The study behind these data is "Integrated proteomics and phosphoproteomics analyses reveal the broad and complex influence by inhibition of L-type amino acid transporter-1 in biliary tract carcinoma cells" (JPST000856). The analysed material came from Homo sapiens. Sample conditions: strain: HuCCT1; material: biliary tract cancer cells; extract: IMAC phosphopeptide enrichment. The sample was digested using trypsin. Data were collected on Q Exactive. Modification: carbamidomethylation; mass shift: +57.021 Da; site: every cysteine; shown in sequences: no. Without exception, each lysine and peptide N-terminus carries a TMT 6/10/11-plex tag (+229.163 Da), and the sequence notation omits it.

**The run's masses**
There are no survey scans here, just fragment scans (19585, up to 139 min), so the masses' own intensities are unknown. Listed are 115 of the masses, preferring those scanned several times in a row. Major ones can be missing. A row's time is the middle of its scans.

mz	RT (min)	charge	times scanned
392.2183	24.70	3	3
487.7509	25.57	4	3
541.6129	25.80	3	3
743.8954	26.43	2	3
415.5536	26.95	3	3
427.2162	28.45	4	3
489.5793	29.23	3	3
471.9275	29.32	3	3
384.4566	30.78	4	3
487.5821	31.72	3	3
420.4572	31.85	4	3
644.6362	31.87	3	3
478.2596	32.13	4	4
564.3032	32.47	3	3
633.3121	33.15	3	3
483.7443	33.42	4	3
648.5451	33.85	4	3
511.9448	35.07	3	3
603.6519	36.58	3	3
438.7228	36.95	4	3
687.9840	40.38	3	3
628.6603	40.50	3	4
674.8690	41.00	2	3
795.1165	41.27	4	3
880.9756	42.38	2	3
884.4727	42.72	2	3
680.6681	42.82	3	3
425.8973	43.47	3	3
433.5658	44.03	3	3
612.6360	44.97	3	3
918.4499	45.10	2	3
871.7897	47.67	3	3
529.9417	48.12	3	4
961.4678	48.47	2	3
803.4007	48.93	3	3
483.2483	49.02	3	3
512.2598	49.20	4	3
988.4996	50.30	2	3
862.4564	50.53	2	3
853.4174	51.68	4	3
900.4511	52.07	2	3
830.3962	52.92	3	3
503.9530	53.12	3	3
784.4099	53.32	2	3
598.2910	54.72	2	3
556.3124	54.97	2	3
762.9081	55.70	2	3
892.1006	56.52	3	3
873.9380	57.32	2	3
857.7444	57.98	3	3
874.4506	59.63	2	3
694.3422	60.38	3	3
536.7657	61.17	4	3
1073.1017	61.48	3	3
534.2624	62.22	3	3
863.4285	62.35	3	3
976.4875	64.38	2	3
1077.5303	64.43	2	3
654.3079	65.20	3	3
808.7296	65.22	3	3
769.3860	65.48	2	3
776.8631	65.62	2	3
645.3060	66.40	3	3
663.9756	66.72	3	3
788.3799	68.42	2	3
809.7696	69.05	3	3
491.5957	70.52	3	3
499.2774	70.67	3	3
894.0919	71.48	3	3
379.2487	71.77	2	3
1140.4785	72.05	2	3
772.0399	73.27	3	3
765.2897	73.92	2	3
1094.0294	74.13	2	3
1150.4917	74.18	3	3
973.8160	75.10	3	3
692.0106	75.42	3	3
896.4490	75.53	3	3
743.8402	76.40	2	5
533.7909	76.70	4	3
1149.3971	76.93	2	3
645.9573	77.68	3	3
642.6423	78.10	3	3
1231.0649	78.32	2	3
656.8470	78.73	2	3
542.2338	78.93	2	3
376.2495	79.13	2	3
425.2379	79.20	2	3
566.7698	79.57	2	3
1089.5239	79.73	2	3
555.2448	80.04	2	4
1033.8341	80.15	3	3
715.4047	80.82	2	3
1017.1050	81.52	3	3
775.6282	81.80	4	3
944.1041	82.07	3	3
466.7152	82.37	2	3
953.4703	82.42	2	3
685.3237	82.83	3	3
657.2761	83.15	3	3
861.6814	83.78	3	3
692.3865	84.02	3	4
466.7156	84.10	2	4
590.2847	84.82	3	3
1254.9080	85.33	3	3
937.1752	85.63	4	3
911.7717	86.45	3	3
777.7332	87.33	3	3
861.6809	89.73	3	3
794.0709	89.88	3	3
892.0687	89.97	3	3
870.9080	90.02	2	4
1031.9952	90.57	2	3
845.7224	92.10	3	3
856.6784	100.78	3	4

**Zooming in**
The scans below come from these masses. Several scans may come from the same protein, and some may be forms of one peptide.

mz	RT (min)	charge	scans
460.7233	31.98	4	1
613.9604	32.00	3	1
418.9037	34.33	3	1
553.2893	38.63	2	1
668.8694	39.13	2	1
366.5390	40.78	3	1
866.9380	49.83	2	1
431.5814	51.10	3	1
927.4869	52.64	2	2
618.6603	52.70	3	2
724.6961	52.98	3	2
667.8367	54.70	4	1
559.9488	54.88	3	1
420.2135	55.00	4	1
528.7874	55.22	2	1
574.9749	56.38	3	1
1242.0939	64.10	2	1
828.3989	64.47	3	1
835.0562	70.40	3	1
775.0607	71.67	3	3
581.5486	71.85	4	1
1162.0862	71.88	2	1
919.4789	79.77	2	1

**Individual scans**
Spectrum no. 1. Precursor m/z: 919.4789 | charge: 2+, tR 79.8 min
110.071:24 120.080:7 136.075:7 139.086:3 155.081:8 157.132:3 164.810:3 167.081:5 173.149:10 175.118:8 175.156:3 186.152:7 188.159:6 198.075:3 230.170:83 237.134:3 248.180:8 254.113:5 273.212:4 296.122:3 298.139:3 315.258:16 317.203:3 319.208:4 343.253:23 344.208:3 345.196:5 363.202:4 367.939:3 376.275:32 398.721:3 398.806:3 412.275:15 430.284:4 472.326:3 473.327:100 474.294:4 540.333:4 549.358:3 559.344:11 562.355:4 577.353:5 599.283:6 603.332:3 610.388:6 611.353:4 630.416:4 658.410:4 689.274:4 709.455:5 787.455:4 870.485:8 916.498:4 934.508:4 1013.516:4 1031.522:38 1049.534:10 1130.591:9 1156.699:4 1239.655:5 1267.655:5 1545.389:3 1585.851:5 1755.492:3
Identified fragments:
ion	m/z
y1	376.275
y2	473.327
y3	610.388
y4	709.455
b1	343.253
b2-H3PO4	412.275
b3-H3PO4	559.344
b4-H3PO4	658.410
b5-H3PO4	787.455
b6-H3PO4	916.498
b7-H3PO4	1031.522
b8-H3PO4	1130.591
b9-H3PO4	1267.655
a1	315.258
prec-H3PO4²⁺	870.485
int. VH	237.134
imm. H	110.071
imm. F	120.080
whole tag	230.170
Hits:
1. IS(ph)FVEEDVHPK [0.99]
Protein: Protein ELYS (AHCTF1, Q8WYP5)

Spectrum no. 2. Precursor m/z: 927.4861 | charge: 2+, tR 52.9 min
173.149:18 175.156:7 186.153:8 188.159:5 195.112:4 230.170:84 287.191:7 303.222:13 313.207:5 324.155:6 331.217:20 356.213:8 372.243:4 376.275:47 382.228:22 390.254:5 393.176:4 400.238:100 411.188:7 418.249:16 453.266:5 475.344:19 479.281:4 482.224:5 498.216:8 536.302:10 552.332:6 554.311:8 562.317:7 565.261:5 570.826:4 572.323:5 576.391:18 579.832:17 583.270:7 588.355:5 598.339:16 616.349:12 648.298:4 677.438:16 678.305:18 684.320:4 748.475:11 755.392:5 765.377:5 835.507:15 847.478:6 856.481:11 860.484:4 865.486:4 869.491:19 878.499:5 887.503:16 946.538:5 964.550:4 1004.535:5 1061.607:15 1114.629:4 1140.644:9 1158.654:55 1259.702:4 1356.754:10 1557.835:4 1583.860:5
Identified fragments:
ion	m/z
y1	376.275
y2	475.344
y3	576.391
y4	677.438
y5	748.475
y6	835.507
y7	964.550
y8	1061.607
y9	1158.654
y9²⁺	579.832
y10	1259.702
y11	1356.754
b1	331.217
b2	498.216
y7-H2O	946.538
y9-H2O	1140.644
y9-H2O²⁺	570.826
b2-H3PO4	400.238
b4-H3PO4	598.339
b4-H2O	678.305
a1	303.222
prec-H3PO4²⁺	878.499
int. PP	195.112
int. PPE	324.155
int. PPES	411.188
int. PPESA	482.224
int. PPESAT	583.270
whole tag	230.170
Hits:
1. TS(ph)PTPPESATTVK [0.95]
Protein: Cytospin-B (SPECC1, Q5M775)

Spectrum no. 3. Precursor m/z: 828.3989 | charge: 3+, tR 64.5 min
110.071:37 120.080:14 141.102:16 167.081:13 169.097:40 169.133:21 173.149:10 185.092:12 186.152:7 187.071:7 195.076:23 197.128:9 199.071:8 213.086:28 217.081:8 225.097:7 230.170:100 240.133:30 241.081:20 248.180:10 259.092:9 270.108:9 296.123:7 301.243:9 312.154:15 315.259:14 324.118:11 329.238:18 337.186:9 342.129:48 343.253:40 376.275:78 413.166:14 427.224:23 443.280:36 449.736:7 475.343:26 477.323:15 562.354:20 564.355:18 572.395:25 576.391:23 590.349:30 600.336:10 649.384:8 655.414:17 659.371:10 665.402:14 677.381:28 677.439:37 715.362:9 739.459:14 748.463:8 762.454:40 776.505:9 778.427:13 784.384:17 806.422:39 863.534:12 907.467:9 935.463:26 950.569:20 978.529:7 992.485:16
Identified fragments:
ion	m/z
y1	376.275
y2	477.323
y3	564.355
y4	665.402
y5	762.454
y7	978.529
b1	343.253
b3	600.336
b4	715.362
b5-H3PO4	784.384
a1	315.259
int. DPV	312.154
whole tag	230.170
Hits:
1. IPCDS(ph)PQSDPVDTPTSTK [0.98]
Protein: Proliferation marker protein Ki-67 (MKI67, P46013)

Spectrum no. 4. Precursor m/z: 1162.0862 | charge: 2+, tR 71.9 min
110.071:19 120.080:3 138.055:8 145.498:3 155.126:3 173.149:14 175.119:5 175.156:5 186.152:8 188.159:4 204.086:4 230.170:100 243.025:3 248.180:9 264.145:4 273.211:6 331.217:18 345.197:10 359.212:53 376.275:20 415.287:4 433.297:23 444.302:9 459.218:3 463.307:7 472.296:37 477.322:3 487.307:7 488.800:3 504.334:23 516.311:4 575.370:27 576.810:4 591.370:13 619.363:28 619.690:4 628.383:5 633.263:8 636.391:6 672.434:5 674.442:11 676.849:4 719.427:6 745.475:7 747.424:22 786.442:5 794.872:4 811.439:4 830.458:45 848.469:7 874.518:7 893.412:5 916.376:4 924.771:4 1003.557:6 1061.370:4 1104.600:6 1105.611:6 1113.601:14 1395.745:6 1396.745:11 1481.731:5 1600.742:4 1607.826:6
Identified fragments:
ion	m/z
y1	376.275
y2	433.297
y3	504.334
y4	575.370
y5	674.442
y6	745.475
y7	874.518
y8	1003.557
y9	1104.600
y12	1395.745
b1	359.212
b2	472.296
b3	619.363
b4	747.424
y2-H2O	415.287
y3-NH3	487.307
b5-H3PO4	830.458
a1	331.217
a2	444.302
a3	591.370
a4	719.427
imm. H	110.071
imm. F	120.080
whole tag	230.170
y9 13C	1105.611
Hits:
1. ELFQT(ph)PGHTEEAVAAGK [0.98]
Protein: Proliferation marker protein Ki-67 (MKI67, P46013)

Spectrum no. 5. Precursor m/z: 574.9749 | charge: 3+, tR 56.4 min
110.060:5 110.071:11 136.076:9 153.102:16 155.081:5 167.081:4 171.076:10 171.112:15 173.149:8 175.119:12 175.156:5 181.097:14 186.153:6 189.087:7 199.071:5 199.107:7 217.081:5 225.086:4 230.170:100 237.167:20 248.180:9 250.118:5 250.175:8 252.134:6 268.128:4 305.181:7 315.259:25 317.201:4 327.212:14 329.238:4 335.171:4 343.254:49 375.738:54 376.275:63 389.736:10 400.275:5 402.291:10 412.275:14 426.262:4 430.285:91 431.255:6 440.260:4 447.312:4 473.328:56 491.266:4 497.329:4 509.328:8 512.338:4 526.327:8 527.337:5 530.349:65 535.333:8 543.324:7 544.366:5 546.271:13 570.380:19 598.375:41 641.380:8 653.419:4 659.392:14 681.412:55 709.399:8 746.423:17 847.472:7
Identified fragments:
ion	m/z
y1	376.275
y2	473.328
y2²⁺	237.167
y3	530.349
y4	659.392
y5	746.423
y6	847.472
b1	343.254
b2	430.285
b3	527.337
b4	598.375
y3-H2O	512.338
y4-H2O	641.380
b2-H2O	412.275
b3-H2O	509.328
b5-H3PO4	681.412
a1	315.259
a2	402.291
a4	570.380
int. GP	155.081
int. TS-H2O	171.076
int. PT-CO	171.112
int. PT-H2O	181.097
int. TS	189.087
int. SE-H2O	199.071
int. PT	199.107
int. SE	217.081
whole tag	230.170
Hits:
1. LSPAT(ph)PTSEGPK [0.99]
Protein: Zinc finger protein 687 (ZNF687, Q8N1G0)

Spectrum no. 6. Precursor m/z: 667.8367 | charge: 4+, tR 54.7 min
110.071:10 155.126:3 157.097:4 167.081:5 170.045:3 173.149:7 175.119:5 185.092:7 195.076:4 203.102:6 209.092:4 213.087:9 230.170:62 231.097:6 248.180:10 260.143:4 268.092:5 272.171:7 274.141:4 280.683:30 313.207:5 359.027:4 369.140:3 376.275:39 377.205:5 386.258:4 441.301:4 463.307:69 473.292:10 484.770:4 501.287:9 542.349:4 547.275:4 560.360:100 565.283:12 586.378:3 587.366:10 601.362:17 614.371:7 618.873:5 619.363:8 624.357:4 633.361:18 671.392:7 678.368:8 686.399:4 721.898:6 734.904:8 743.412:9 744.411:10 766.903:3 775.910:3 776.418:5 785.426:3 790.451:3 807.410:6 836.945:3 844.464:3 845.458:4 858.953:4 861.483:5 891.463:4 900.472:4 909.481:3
Identified fragments:
ion	m/z
y1	376.275
y2	463.307
y3	560.360
y3²⁺	280.683
y5	790.451
b1	377.205
b3	565.283
b4	678.368
b5	807.410
b7²⁺	633.361
y3-H2O	542.349
y3-NH3²⁺	272.171
y4-H2O	671.392
b3-CH4SO	501.287
b3-H2O	547.275
b4-CH4SO	614.371
b5-CH4SO	743.412
b6-CH4SO	844.464
b7-H2O²⁺	624.357
b10-H3PO4²⁺	775.910
int. PS-CO	157.097
int. PS-H2O	167.081
int. PS	185.092
int. ET-CO	203.102
int. ET-H2O	213.087
int. ET	231.097
whole tag	230.170
b10-H3PO4²⁺ 13C	776.418
Hits:
1. M(ox)TSLETKTS(ph)DTETEPSK [0.50]
2. M(ox)TSLETKT(ph)SDTETEPSK [0.30]
3. M(ox)TSLET(ph)KTSDTETEPSK [0.10]
4. M(ox)TSLETKTSDT(ph)ETEPSK [0.10]
Positional isomers that this scan does not fully resolve.
Protein: Proliferation marker protein Ki-67 (MKI67, P46013)

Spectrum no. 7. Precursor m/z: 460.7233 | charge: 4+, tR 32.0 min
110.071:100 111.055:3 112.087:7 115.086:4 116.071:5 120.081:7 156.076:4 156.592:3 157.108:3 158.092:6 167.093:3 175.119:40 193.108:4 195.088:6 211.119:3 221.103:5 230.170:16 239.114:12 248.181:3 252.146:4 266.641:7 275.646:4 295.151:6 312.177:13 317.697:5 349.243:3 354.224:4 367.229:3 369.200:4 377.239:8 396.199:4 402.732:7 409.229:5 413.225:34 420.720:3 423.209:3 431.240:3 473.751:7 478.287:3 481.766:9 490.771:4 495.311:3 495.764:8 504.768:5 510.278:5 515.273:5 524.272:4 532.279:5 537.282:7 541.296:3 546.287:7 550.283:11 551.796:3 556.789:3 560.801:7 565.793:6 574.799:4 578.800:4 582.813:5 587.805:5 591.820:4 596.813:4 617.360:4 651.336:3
Identified fragments:
ion	m/z
y1	175.119
y2	312.177
y2²⁺	156.592
y3	413.225
y4	550.283
y4²⁺	275.646
y5	651.336
b1	377.239
b2	478.287
b3²⁺	317.697
y1-H2O	157.108
y1-NH3	158.092
y2-NH3	295.151
y3-NH3	396.199
y4-H2O²⁺	266.641
b3-NH3	617.360
b5-H3PO4²⁺	402.732
b6-H3PO4²⁺	431.240
b7-H3PO4²⁺	495.764
b8-H3PO4²⁺	546.287
b9-H3PO4²⁺	596.813
a1	349.243
int. TH-CO	211.119
int. TH-H2O	221.103
int. TH	239.114
imm. H	110.071
imm. R-NH3	112.087
imm. F	120.081
whole tag	230.170
Hits:
1. FTRTS(ph)GETTHTHR [0.55]
2. FTRT(ph)SGETTHTHR [0.40]
Positional isomers that this scan does not fully resolve.
Protein: Proliferation marker protein Ki-67 (MKI67, P46013)

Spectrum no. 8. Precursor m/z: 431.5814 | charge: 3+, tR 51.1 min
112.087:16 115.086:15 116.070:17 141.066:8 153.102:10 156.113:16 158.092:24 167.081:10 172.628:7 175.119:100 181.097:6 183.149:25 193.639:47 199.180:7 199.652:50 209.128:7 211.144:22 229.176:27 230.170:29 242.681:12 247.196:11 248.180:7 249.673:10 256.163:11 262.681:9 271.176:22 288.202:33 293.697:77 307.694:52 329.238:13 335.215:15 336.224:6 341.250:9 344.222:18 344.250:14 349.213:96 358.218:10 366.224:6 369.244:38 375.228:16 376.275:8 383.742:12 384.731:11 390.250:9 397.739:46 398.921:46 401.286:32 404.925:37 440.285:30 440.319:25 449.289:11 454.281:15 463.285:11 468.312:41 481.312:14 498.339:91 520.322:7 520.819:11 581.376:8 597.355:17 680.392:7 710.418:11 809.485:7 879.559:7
Identified fragments:
ion	m/z
y1	175.119
y2	288.202
y3	401.286
y4	498.339
y4²⁺	249.673
b1²⁺	193.639
b3²⁺	307.694
y1-NH3	158.092
y2-NH3	271.176
y4-NH3	481.312
y5-H3PO4	581.376
y7-H3PO4	809.485
b3-NH3	597.355
b4-H3PO4²⁺	349.213
b5-H3PO4²⁺	397.739
b6-H3PO4²⁺	454.281
prec-H3PO4³⁺	398.921
int. PL-CO	183.149
int. PL	211.144
imm. R-NH3	112.087
whole tag	230.170
Hits:
1. RLDT(ph)PLLR [0.99]
Protein: Dynein axonemal heavy chain 2 (DNAH2, Q9P225)

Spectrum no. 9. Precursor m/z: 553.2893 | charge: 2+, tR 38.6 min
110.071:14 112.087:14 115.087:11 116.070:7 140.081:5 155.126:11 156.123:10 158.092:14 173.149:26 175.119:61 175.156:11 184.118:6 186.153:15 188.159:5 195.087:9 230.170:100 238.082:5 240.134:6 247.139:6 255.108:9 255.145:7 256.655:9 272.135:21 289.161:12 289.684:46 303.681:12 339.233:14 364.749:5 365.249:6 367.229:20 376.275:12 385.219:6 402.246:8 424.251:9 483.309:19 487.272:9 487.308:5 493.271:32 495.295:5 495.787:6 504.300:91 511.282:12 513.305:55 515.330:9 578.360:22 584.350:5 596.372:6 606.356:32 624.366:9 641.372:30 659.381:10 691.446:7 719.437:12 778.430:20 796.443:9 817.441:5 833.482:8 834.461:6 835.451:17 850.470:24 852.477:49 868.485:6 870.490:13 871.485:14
Identified fragments:
ion	m/z
y1	175.119
y2	289.161
y3	402.246
y4	515.330
b1	367.229
b2	424.251
y1-NH3	158.092
y2-NH3	272.135
y3-NH3	385.219
y5-H3PO4	584.350
y6-H3PO4	641.372
b3-H3PO4	493.271
b4-H3PO4	606.356
b4-H3PO4²⁺	303.681
b5-H3PO4	719.437
b6-H3PO4	833.482
a1	339.233
prec-H3PO4²⁺	504.300
imm. H	110.071
imm. R-NH3	112.087
whole tag	230.170
Hits:
1. HGS(ph)ILNR [0.99]
Protein: Rho guanine nucleotide exchange factor 12 (ARHGEF12, Q9NZN5)

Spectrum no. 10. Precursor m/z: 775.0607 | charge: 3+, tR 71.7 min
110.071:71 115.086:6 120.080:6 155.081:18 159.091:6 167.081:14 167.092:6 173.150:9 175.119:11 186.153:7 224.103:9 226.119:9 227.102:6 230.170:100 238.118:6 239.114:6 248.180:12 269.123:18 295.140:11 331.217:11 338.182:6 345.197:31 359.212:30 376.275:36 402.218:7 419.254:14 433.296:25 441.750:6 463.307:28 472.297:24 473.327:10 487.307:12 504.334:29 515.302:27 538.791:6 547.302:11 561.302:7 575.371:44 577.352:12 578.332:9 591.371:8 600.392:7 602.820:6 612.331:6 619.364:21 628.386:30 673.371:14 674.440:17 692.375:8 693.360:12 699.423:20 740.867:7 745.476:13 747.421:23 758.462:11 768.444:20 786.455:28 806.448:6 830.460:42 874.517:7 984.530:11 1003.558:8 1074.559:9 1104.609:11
Same neutral mass as scan 4, in a different charge state and at about the same time. Shared peaks include scan 4's y2, y3, y4, y5, y6, y7, y8 and y9.
Identified fragments:
ion	m/z
y1	376.275
y2	433.296
y3	504.334
y4	575.371
y5	674.440
y6	745.476
y7	874.517
y8	1003.558
y9	1104.609
b1	359.212
b2	472.297
b3	619.364
b4	747.421
y3-NH3	487.307
y10-H2O²⁺	612.331
b5-H3PO4	830.460
b7-H3PO4	984.530
b8-H3PO4²⁺	561.302
b11-H3PO4²⁺	740.867
a1	331.217
a3	591.371
int. PG	155.081
int. HT	239.114
imm. H	110.071
imm. F	120.080
whole tag	230.170
Hits:
1. ELFQT(ph)PGHTEEAVAAGK [0.98]
Protein: Proliferation marker protein Ki-67 (MKI67, P46013)

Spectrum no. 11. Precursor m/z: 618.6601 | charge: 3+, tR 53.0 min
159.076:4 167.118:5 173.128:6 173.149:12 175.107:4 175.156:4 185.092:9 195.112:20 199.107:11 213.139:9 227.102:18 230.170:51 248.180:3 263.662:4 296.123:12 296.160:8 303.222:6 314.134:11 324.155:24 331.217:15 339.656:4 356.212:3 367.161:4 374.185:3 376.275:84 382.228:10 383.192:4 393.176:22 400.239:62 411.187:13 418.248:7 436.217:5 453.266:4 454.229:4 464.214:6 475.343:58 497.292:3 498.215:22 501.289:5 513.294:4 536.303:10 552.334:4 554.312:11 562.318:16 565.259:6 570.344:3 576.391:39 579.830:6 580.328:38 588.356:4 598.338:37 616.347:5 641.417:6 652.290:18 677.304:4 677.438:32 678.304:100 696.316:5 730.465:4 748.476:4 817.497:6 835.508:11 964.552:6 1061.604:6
The same neutral mass as scan 2, at another charge and at about the same time. Shared peaks include that scan's y2, y3, y4, y5, y6, y7, y8 and y9²⁺.
Identified fragments:
ion	m/z
y1	376.275
y2	475.343
y3	576.391
y4	677.438
y5	748.476
y6	835.508
y7	964.552
y8	1061.604
y9²⁺	579.830
b1	331.217
b2	498.215
b4	696.316
y5-H2O	730.465
y6-H2O	817.497
b2-H3PO4	400.239
b3-H3PO4	497.292
b4-H3PO4	598.338
b4-H2O	678.304
a1	303.222
int. SA	159.076
int. PP-CO	167.118
int. PP	195.112
int. PT	199.107
int. PE	227.102
int. PES-H2O	296.123
int. PTP	296.160
int. PES	314.134
int. PPE	324.155
int. PPES	411.187
whole tag	230.170
Hits:
1. TS(ph)PTPPESATTVK [0.95]
Protein: Cytospin-B (SPECC1, Q5M775)

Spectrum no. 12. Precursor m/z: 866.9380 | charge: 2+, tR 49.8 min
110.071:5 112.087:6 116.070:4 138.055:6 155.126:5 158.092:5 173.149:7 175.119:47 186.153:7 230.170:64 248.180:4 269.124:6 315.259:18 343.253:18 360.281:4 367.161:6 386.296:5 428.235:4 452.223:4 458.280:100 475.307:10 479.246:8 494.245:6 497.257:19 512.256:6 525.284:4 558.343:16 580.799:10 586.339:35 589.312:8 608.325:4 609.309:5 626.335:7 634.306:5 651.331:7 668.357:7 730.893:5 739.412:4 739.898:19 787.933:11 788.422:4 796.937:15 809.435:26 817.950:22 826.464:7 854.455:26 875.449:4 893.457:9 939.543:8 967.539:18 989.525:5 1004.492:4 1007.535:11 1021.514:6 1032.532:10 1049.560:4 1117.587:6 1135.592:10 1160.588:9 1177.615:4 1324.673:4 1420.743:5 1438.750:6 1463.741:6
Identified fragments:
ion	m/z
y1	175.119
b1	343.253
b2	458.280
b3	586.339
b6	854.455
b7	967.539
y1-NH3	158.092
y3-NH3	428.235
y6-H3PO4	668.357
y10-H3PO4	1049.560
y10-H3PO4²⁺	525.284
y11-H3PO4	1177.615
y11-H3PO4²⁺	589.312
b12-H3PO4²⁺	730.893
a1	315.259
a3	558.343
a6	826.464
a7	939.543
prec-H3PO4²⁺	817.950
int. PGN	269.124
imm. R-NH3	112.087
whole tag	230.170
Hits:
1. LDQPGNLPGS(ph)NRR [0.99]
Protein: Proliferation marker protein Ki-67 (MKI67, P46013)

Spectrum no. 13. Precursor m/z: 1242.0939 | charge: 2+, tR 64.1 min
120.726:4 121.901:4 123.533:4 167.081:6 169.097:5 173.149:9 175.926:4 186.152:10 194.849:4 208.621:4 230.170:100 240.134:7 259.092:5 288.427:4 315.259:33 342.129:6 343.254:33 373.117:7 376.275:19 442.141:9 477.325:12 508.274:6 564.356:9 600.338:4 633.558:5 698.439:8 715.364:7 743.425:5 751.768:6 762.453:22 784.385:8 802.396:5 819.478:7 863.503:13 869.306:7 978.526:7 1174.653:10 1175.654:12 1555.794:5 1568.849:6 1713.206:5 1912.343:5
The same neutral mass as scan 3, at another charge and at about the same time. A modification may sit on another residue here, which would move the fragments between the two sites. Recurring here: that scan's b1, b3, b4, y1, y2, y3, y5 and y7.
Identified fragments:
ion	m/z
y1	376.275
y2	477.325
y3	564.356
y5	762.453
y6	863.503
y7	978.526
y9	1174.653
b1	343.254
b3	600.338
b4	715.364
b5	802.396
b5-H2O	784.385
a1	315.259
int. PCD	373.117
whole tag	230.170
y9 13C	1175.654
Hits:
1. IPCDSPQS(ph)DPVDTPTSTK [0.75]
2. IPCDS(ph)PQSDPVDTPTSTK [0.25]
Positional isomers that this scan does not fully resolve.
Protein: Proliferation marker protein Ki-67 (MKI67, P46013)

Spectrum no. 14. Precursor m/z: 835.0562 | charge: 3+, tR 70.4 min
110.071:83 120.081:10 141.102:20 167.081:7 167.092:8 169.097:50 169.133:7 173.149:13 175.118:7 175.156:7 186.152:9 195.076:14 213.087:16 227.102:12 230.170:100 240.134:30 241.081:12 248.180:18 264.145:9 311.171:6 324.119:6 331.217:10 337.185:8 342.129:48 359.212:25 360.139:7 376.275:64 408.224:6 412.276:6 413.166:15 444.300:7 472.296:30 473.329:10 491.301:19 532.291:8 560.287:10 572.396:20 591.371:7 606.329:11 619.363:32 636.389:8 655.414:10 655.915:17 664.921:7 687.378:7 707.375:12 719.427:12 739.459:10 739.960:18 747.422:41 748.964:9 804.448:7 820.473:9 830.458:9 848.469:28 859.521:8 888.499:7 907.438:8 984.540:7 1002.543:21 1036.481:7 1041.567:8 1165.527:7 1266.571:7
Identified fragments:
ion	m/z
y1	376.275
y2	491.301
y3	606.329
y4	707.375
b1	359.212
b2	472.296
b3	619.363
b4	747.422
b5	848.469
b7	1002.543
y6-H3PO4	907.438
y7-H3PO4	1036.481
y8-H3PO4	1165.527
y9-H3PO4	1266.571
b5-H2O	830.458
b7-H2O	984.540
a1	331.217
a2	444.300
a3	591.371
a4	719.427
a5	820.473
int. TEE-H2O	342.129
int. TEE	360.139
imm. H	110.071
imm. F	120.081
whole tag	230.170
Hits:
1. ELFQTPGHTEES(ph)MTDDK [0.90]
2. ELFQTPGHT(ph)EESMTDDK [0.05]
Positional isomers that this scan does not fully resolve.
Protein: Proliferation marker protein Ki-67 (MKI67, P46013)

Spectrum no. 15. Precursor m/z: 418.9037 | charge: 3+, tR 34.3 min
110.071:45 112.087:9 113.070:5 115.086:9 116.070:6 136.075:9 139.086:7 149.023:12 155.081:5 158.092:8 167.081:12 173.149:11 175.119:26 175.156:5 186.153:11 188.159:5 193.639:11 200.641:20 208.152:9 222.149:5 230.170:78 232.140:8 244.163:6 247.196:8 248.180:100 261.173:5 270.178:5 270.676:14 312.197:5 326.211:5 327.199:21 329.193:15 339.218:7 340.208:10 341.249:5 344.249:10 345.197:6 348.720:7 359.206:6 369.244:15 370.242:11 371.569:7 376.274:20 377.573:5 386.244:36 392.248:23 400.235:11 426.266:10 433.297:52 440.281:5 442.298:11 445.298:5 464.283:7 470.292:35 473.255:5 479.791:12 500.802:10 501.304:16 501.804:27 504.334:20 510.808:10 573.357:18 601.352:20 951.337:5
Identified fragments:
ion	m/z
y1	376.274
y2	433.297
y3	504.334
b1²⁺	193.639
b2²⁺	244.163
y4-H3PO4	573.357
b2-NH3	470.292
b4-H3PO4²⁺	327.199
prec-H3PO4³⁺	386.244
imm. R-NH3	112.087
whole tag	230.170
Hits:
1. RTPS(ph)AGK [0.98]
Protein: Proliferation marker protein Ki-67 (MKI67, P46013)

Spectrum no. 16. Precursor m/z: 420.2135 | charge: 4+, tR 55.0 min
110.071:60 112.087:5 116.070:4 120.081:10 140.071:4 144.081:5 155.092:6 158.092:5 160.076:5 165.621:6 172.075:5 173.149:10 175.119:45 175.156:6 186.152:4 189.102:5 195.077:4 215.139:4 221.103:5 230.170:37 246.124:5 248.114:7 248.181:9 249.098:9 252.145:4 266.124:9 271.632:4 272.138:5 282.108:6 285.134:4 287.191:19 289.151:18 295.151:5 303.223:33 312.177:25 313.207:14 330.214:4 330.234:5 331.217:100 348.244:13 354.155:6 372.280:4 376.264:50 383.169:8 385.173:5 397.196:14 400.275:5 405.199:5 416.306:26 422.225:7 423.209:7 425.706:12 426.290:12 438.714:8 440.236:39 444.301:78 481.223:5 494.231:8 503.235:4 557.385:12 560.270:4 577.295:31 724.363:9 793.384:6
Identified fragments:
ion	m/z
y1	175.119
y2	312.177
y3	440.236
y4	577.295
y4²⁺	289.151
y5	724.363
b1	331.217
b2	444.301
b3	557.385
y1-NH3	158.092
y2-NH3	295.151
y3-H2O	422.225
y3-NH3	423.209
y4-NH3	560.270
y6-H3PO4	793.384
y6-H3PO4²⁺	397.196
b2-H2O	426.290
a1	303.223
a2	416.306
int. HQ	266.124
int. FH	285.134
imm. H	110.071
imm. R-NH3	112.087
imm. F	120.081
whole tag	230.170
Hits:
1. TILETS(ph)FHQHR [0.98]
Protein: Cytospin-B (SPECC1, Q5M775)

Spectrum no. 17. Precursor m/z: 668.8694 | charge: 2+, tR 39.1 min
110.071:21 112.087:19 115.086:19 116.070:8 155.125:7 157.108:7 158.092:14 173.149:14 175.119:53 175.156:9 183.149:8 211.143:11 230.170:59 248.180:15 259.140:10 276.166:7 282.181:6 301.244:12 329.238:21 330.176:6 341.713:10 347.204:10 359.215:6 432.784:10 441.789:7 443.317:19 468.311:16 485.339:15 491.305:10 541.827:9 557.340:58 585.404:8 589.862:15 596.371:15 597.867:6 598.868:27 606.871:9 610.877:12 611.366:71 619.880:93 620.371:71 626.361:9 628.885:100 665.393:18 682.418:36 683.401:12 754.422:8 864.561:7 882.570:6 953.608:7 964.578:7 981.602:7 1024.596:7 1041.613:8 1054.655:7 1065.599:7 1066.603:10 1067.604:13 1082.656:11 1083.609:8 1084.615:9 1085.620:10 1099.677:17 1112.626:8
Identified fragments:
ion	m/z
y1	175.119
y2	276.166
y3	347.204
y5	557.340
b1	329.238
b2	485.339
y1-H2O	157.108
y1-NH3	158.092
y2-NH3	259.140
y3-NH3	330.176
y6-H3PO4	626.361
y7-H3PO4	754.422
b2-NH3	468.311
b3-NH3	596.371
b4-H3PO4	682.418
b4-H3PO4²⁺	341.713
a1	301.244
a3	585.404
prec-H3PO4²⁺	619.880
int. PLA	282.181
imm. R-NH3	112.087
whole tag	230.170
Hits:
1. VRQS(ph)PLATR [0.99]
Protein: Peroxisomal membrane protein PEX14 (PEX14, O75381)

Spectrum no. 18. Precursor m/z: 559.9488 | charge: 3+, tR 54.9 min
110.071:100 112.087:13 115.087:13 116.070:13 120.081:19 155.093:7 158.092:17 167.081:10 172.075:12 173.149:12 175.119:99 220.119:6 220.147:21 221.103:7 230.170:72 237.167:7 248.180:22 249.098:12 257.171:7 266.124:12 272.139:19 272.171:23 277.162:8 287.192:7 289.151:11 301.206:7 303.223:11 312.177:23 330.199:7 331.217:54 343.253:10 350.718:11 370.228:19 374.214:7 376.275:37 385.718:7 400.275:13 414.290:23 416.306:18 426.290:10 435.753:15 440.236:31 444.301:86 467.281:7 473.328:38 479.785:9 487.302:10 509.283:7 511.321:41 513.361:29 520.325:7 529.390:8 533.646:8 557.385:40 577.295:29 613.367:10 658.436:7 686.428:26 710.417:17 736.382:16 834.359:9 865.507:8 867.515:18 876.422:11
The same neutral mass as scan 16, in a different charge state and at about the same time. Recurring here: that scan's b1, b2, b3, y1, y2, y3, y4 and y4²⁺.
Identified fragments:
ion	m/z
y1	175.119
y2	312.177
y3	440.236
y4	577.295
y4²⁺	289.151
b1	331.217
b2	444.301
b3	557.385
b4	686.428
y1-NH3	158.092
b2-H2O	426.290
a1	303.223
a2	416.306
a3	529.390
a4	658.436
int. HQ	266.124
imm. H	110.071
imm. R-NH3	112.087
imm. F	120.081
whole tag	230.170
Hits:
1. TILETS(ph)FHQHR [0.70]
2. TILET(ph)SFHQHR [0.30]
Positional isomers that this scan does not fully resolve.
Protein: Cytospin-B (SPECC1, Q5M775)

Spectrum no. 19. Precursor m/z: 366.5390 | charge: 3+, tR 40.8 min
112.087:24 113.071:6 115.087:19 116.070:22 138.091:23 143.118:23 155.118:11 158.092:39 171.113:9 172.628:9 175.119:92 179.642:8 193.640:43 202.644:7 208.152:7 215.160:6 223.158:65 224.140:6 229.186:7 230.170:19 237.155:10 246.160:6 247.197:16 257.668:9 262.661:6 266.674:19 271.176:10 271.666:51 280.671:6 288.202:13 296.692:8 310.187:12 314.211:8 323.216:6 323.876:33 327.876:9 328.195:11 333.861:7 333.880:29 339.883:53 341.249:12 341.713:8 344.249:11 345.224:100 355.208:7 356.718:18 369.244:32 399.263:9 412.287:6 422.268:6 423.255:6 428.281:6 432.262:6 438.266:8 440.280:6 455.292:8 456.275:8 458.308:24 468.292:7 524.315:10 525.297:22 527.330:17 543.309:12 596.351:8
Identified fragments:
ion	m/z
y1	175.119
y2	288.202
y3	345.224
y4	458.308
b1²⁺	193.640
b2²⁺	237.155
y1-NH3	158.092
y2-NH3	271.176
y3-NH3	328.195
y5-H3PO4	527.330
b2-H2O	455.292
b2-NH3	456.275
b3-H3PO4²⁺	271.666
b5-H3PO4²⁺	356.718
prec-H3PO4³⁺	333.880
int. IG-CO	143.118
int. IG	171.113
imm. R-NH3	112.087
whole tag	230.170
Hits:
1. RSS(ph)IGLR [0.95]
Protein: Cell division cycle-associated 7-like protein (CDCA7L, Q96GN5)

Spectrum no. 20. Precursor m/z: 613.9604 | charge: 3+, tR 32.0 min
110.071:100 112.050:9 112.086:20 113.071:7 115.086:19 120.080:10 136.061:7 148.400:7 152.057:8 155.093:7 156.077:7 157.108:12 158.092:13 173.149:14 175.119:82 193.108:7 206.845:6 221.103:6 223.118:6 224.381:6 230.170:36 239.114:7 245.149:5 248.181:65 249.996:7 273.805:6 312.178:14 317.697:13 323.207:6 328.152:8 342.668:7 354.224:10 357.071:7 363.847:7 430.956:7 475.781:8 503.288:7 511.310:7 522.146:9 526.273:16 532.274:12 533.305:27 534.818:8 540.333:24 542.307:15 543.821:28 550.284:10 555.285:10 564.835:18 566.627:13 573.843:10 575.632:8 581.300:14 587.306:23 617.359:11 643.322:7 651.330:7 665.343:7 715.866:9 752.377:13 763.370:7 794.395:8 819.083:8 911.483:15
Identified fragments:
ion	m/z
y1	175.119
y2	312.178
y4	550.284
y5	651.330
y6	752.377
b3²⁺	317.697
y1-H2O	157.108
y1-NH3	158.092
y4-H2O	532.274
b3-NH3	617.359
b10-H3PO4²⁺	665.343
b11-H3PO4²⁺	715.866
prec-H3PO4³⁺	581.300
imm. H	110.071
imm. R-NH3	112.086
imm. F	120.080
whole tag	230.170
Hits:
1. FTRT(ph)SGETTHTHR [0.65]
2. FTRTS(ph)GETTHTHR [0.30]
Positional isomers that this scan does not fully resolve.
Protein: Proliferation marker protein Ki-67 (MKI67, P46013)

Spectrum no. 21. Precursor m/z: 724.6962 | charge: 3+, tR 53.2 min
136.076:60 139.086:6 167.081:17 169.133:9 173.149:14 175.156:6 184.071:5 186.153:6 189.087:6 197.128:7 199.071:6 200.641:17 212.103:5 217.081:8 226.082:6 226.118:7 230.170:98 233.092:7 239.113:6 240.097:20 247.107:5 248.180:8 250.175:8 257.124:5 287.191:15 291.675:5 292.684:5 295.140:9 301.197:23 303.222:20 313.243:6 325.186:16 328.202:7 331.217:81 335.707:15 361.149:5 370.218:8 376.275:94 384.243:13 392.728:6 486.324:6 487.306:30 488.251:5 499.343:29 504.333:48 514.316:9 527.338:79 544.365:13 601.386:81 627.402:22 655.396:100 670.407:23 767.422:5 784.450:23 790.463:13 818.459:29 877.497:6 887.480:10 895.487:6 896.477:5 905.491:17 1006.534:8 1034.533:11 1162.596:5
Identified fragments:
ion	m/z
y1	376.275
y2	504.333
y3	601.386
y3²⁺	301.197
b1	331.217
b3	527.338
b4	655.396
b5	818.459
b6	905.491
y2-H2O	486.324
y2-NH3	487.306
y3-NH3²⁺	292.684
y4-H3PO4	670.407
y4-H3PO4²⁺	335.707
y5-H3PO4	784.450
y5-H3PO4²⁺	392.728
b6-H2O	887.480
a1	303.222
a3	499.343
a4	627.402
a5	790.463
a6	877.497
int. PV-CO	169.133
int. PV	197.128
int. PQ	226.118
int. QQ	257.124
int. PVQ	325.186
int. PVQY	488.251
imm. Y	136.076
whole tag	230.170
Hits:
1. TPVQYSQQQNS(ph)PQK at M+1 [0.95]
Protein: Proliferation marker protein Ki-67 (MKI67, P46013)

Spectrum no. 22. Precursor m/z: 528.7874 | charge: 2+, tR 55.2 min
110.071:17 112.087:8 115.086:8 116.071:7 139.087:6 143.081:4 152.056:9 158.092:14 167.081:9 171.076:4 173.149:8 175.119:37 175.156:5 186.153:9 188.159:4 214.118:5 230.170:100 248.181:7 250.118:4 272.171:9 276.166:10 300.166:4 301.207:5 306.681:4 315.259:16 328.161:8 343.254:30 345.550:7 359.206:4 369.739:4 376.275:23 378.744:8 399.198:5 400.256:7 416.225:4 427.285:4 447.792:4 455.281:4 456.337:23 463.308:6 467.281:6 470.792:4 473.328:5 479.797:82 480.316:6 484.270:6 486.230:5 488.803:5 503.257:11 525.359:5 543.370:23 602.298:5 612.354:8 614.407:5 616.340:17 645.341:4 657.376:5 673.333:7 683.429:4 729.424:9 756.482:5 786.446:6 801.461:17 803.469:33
Identified fragments:
ion	m/z
y1	175.119
y2	276.166
b1	343.254
b2	456.337
b3	543.370
b4	614.407
y1-NH3	158.092
y4-H3PO4	416.225
y5-H3PO4	503.257
y6-H3PO4	616.340
b3-H2O	525.359
b5-H3PO4	683.429
a1	315.259
prec-H3PO4²⁺	479.797
imm. R-NH3	112.087
whole tag	230.170
Hits:
1. LLSAS(ph)TR [0.90]
2. LLSAST(ph)R [0.10]
Positional isomers that this scan does not fully resolve.
Protein: Cytospin-B (SPECC1, Q5M775)

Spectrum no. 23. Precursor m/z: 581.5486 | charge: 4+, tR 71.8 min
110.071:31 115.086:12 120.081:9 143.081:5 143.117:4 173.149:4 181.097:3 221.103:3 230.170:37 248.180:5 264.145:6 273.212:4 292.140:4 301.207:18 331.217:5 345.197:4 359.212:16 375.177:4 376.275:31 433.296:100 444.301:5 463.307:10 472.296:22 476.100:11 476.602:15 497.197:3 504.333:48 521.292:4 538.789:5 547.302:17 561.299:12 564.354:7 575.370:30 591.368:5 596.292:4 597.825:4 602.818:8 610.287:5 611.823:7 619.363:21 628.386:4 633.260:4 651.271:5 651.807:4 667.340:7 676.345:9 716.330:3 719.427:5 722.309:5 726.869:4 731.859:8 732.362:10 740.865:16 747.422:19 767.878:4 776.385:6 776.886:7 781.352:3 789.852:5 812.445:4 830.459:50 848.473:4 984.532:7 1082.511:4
The same neutral mass as scan 10, in a different charge state and at about the same time. Recurring here: scan 10's b1, b2, b3, b4, y1, y2, y3 and y4.
Identified fragments:
ion	m/z
y1	376.275
y2	433.296
y3	504.333
y4	575.370
b1	359.212
b2	472.296
b3	619.363
b4	747.422
b7	1082.511
b8²⁺	610.287
b11²⁺	789.852
b5-H3PO4	830.459
b7-H3PO4	984.532
b8-H3PO4²⁺	561.299
b9-H3PO4²⁺	611.823
b9-H2O²⁺	651.807
b10-H3PO4²⁺	676.345
b10-H2O²⁺	716.330
b11-H3PO4²⁺	740.865
b12-H3PO4²⁺	776.385
a1	331.217
a2	444.301
a3	591.368
a4	719.427
int. AA-CO	115.086
int. AA	143.081
int. PGH	292.140
int. HTEE	497.197
int. PGHTEE	651.271
imm. H	110.071
imm. F	120.081
whole tag	230.170
b12-H3PO4²⁺ 13C	776.886
Hits:
1. ELFQT(ph)PGHTEEAVAAGK [0.98]
Protein: Proliferation marker protein Ki-67 (MKI67, P46013)

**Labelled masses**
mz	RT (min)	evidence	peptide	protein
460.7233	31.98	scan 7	FTRTS(ph)GETTHTHR (site uncertain)	MKI67
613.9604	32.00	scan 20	FTRT(ph)SGETTHTHR (site uncertain)	MKI67
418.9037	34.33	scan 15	RTPS(ph)AGK	MKI67
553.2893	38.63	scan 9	HGS(ph)ILNR	ARHGEF12
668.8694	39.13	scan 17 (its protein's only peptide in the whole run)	VRQS(ph)PLATR	PEX14 (rests on one peptide)
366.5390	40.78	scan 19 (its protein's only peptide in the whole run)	RSS(ph)IGLR	CDCA7L (rests on one peptide)
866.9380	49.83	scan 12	LDQPGNLPGS(ph)NRR	MKI67
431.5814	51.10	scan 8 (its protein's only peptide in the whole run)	RLDT(ph)PLLR	DNAH2 (rests on one peptide)
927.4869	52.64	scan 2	TS(ph)PTPPESATTVK	SPECC1
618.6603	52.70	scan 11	TS(ph)PTPPESATTVK	SPECC1
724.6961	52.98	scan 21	TPVQYSQQQNS(ph)PQK at M+1	MKI67
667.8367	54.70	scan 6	M(ox)TSLETKTS(ph)DTETEPSK (site uncertain)	MKI67
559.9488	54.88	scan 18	TILETS(ph)FHQHR (site uncertain)	SPECC1
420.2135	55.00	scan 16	TILETS(ph)FHQHR	SPECC1
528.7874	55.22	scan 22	LLSAS(ph)TR (site uncertain)	SPECC1
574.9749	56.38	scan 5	LSPAT(ph)PTSEGPK	ZNF687
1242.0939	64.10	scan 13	IPCDSPQS(ph)DPVDTPTSTK (site uncertain)	MKI67
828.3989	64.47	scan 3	IPCDS(ph)PQSDPVDTPTSTK	MKI67
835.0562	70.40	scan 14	ELFQTPGHTEES(ph)MTDDK (site uncertain)	MKI67
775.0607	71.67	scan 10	ELFQT(ph)PGHTEEAVAAGK	MKI67
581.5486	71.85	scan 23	ELFQT(ph)PGHTEEAVAAGK	MKI67
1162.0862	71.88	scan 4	ELFQT(ph)PGHTEEAVAAGK	MKI67
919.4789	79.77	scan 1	IS(ph)FVEEDVHPK	AHCTF1

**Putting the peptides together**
- Scans 2, 11, 16, 18 and 22: 3 peptides of Cytospin-B (SPECC1, Q5M775). These scans cover residues 420-430, 809-821 and 931-937 of its 1068 residues.
- Scans 3, 4, 6, 7, 10, 12, 13, 14, 15, 20, 21 and 23: 8 peptides of Proliferation marker protein Ki-67 (MKI67, P46013). These scans cover residues 347-360, 851-867, 1044-1056, 1249-1266, 1351-1367, 1530-1536, 1806-1818 and 1959-1975 of its 3256 residues.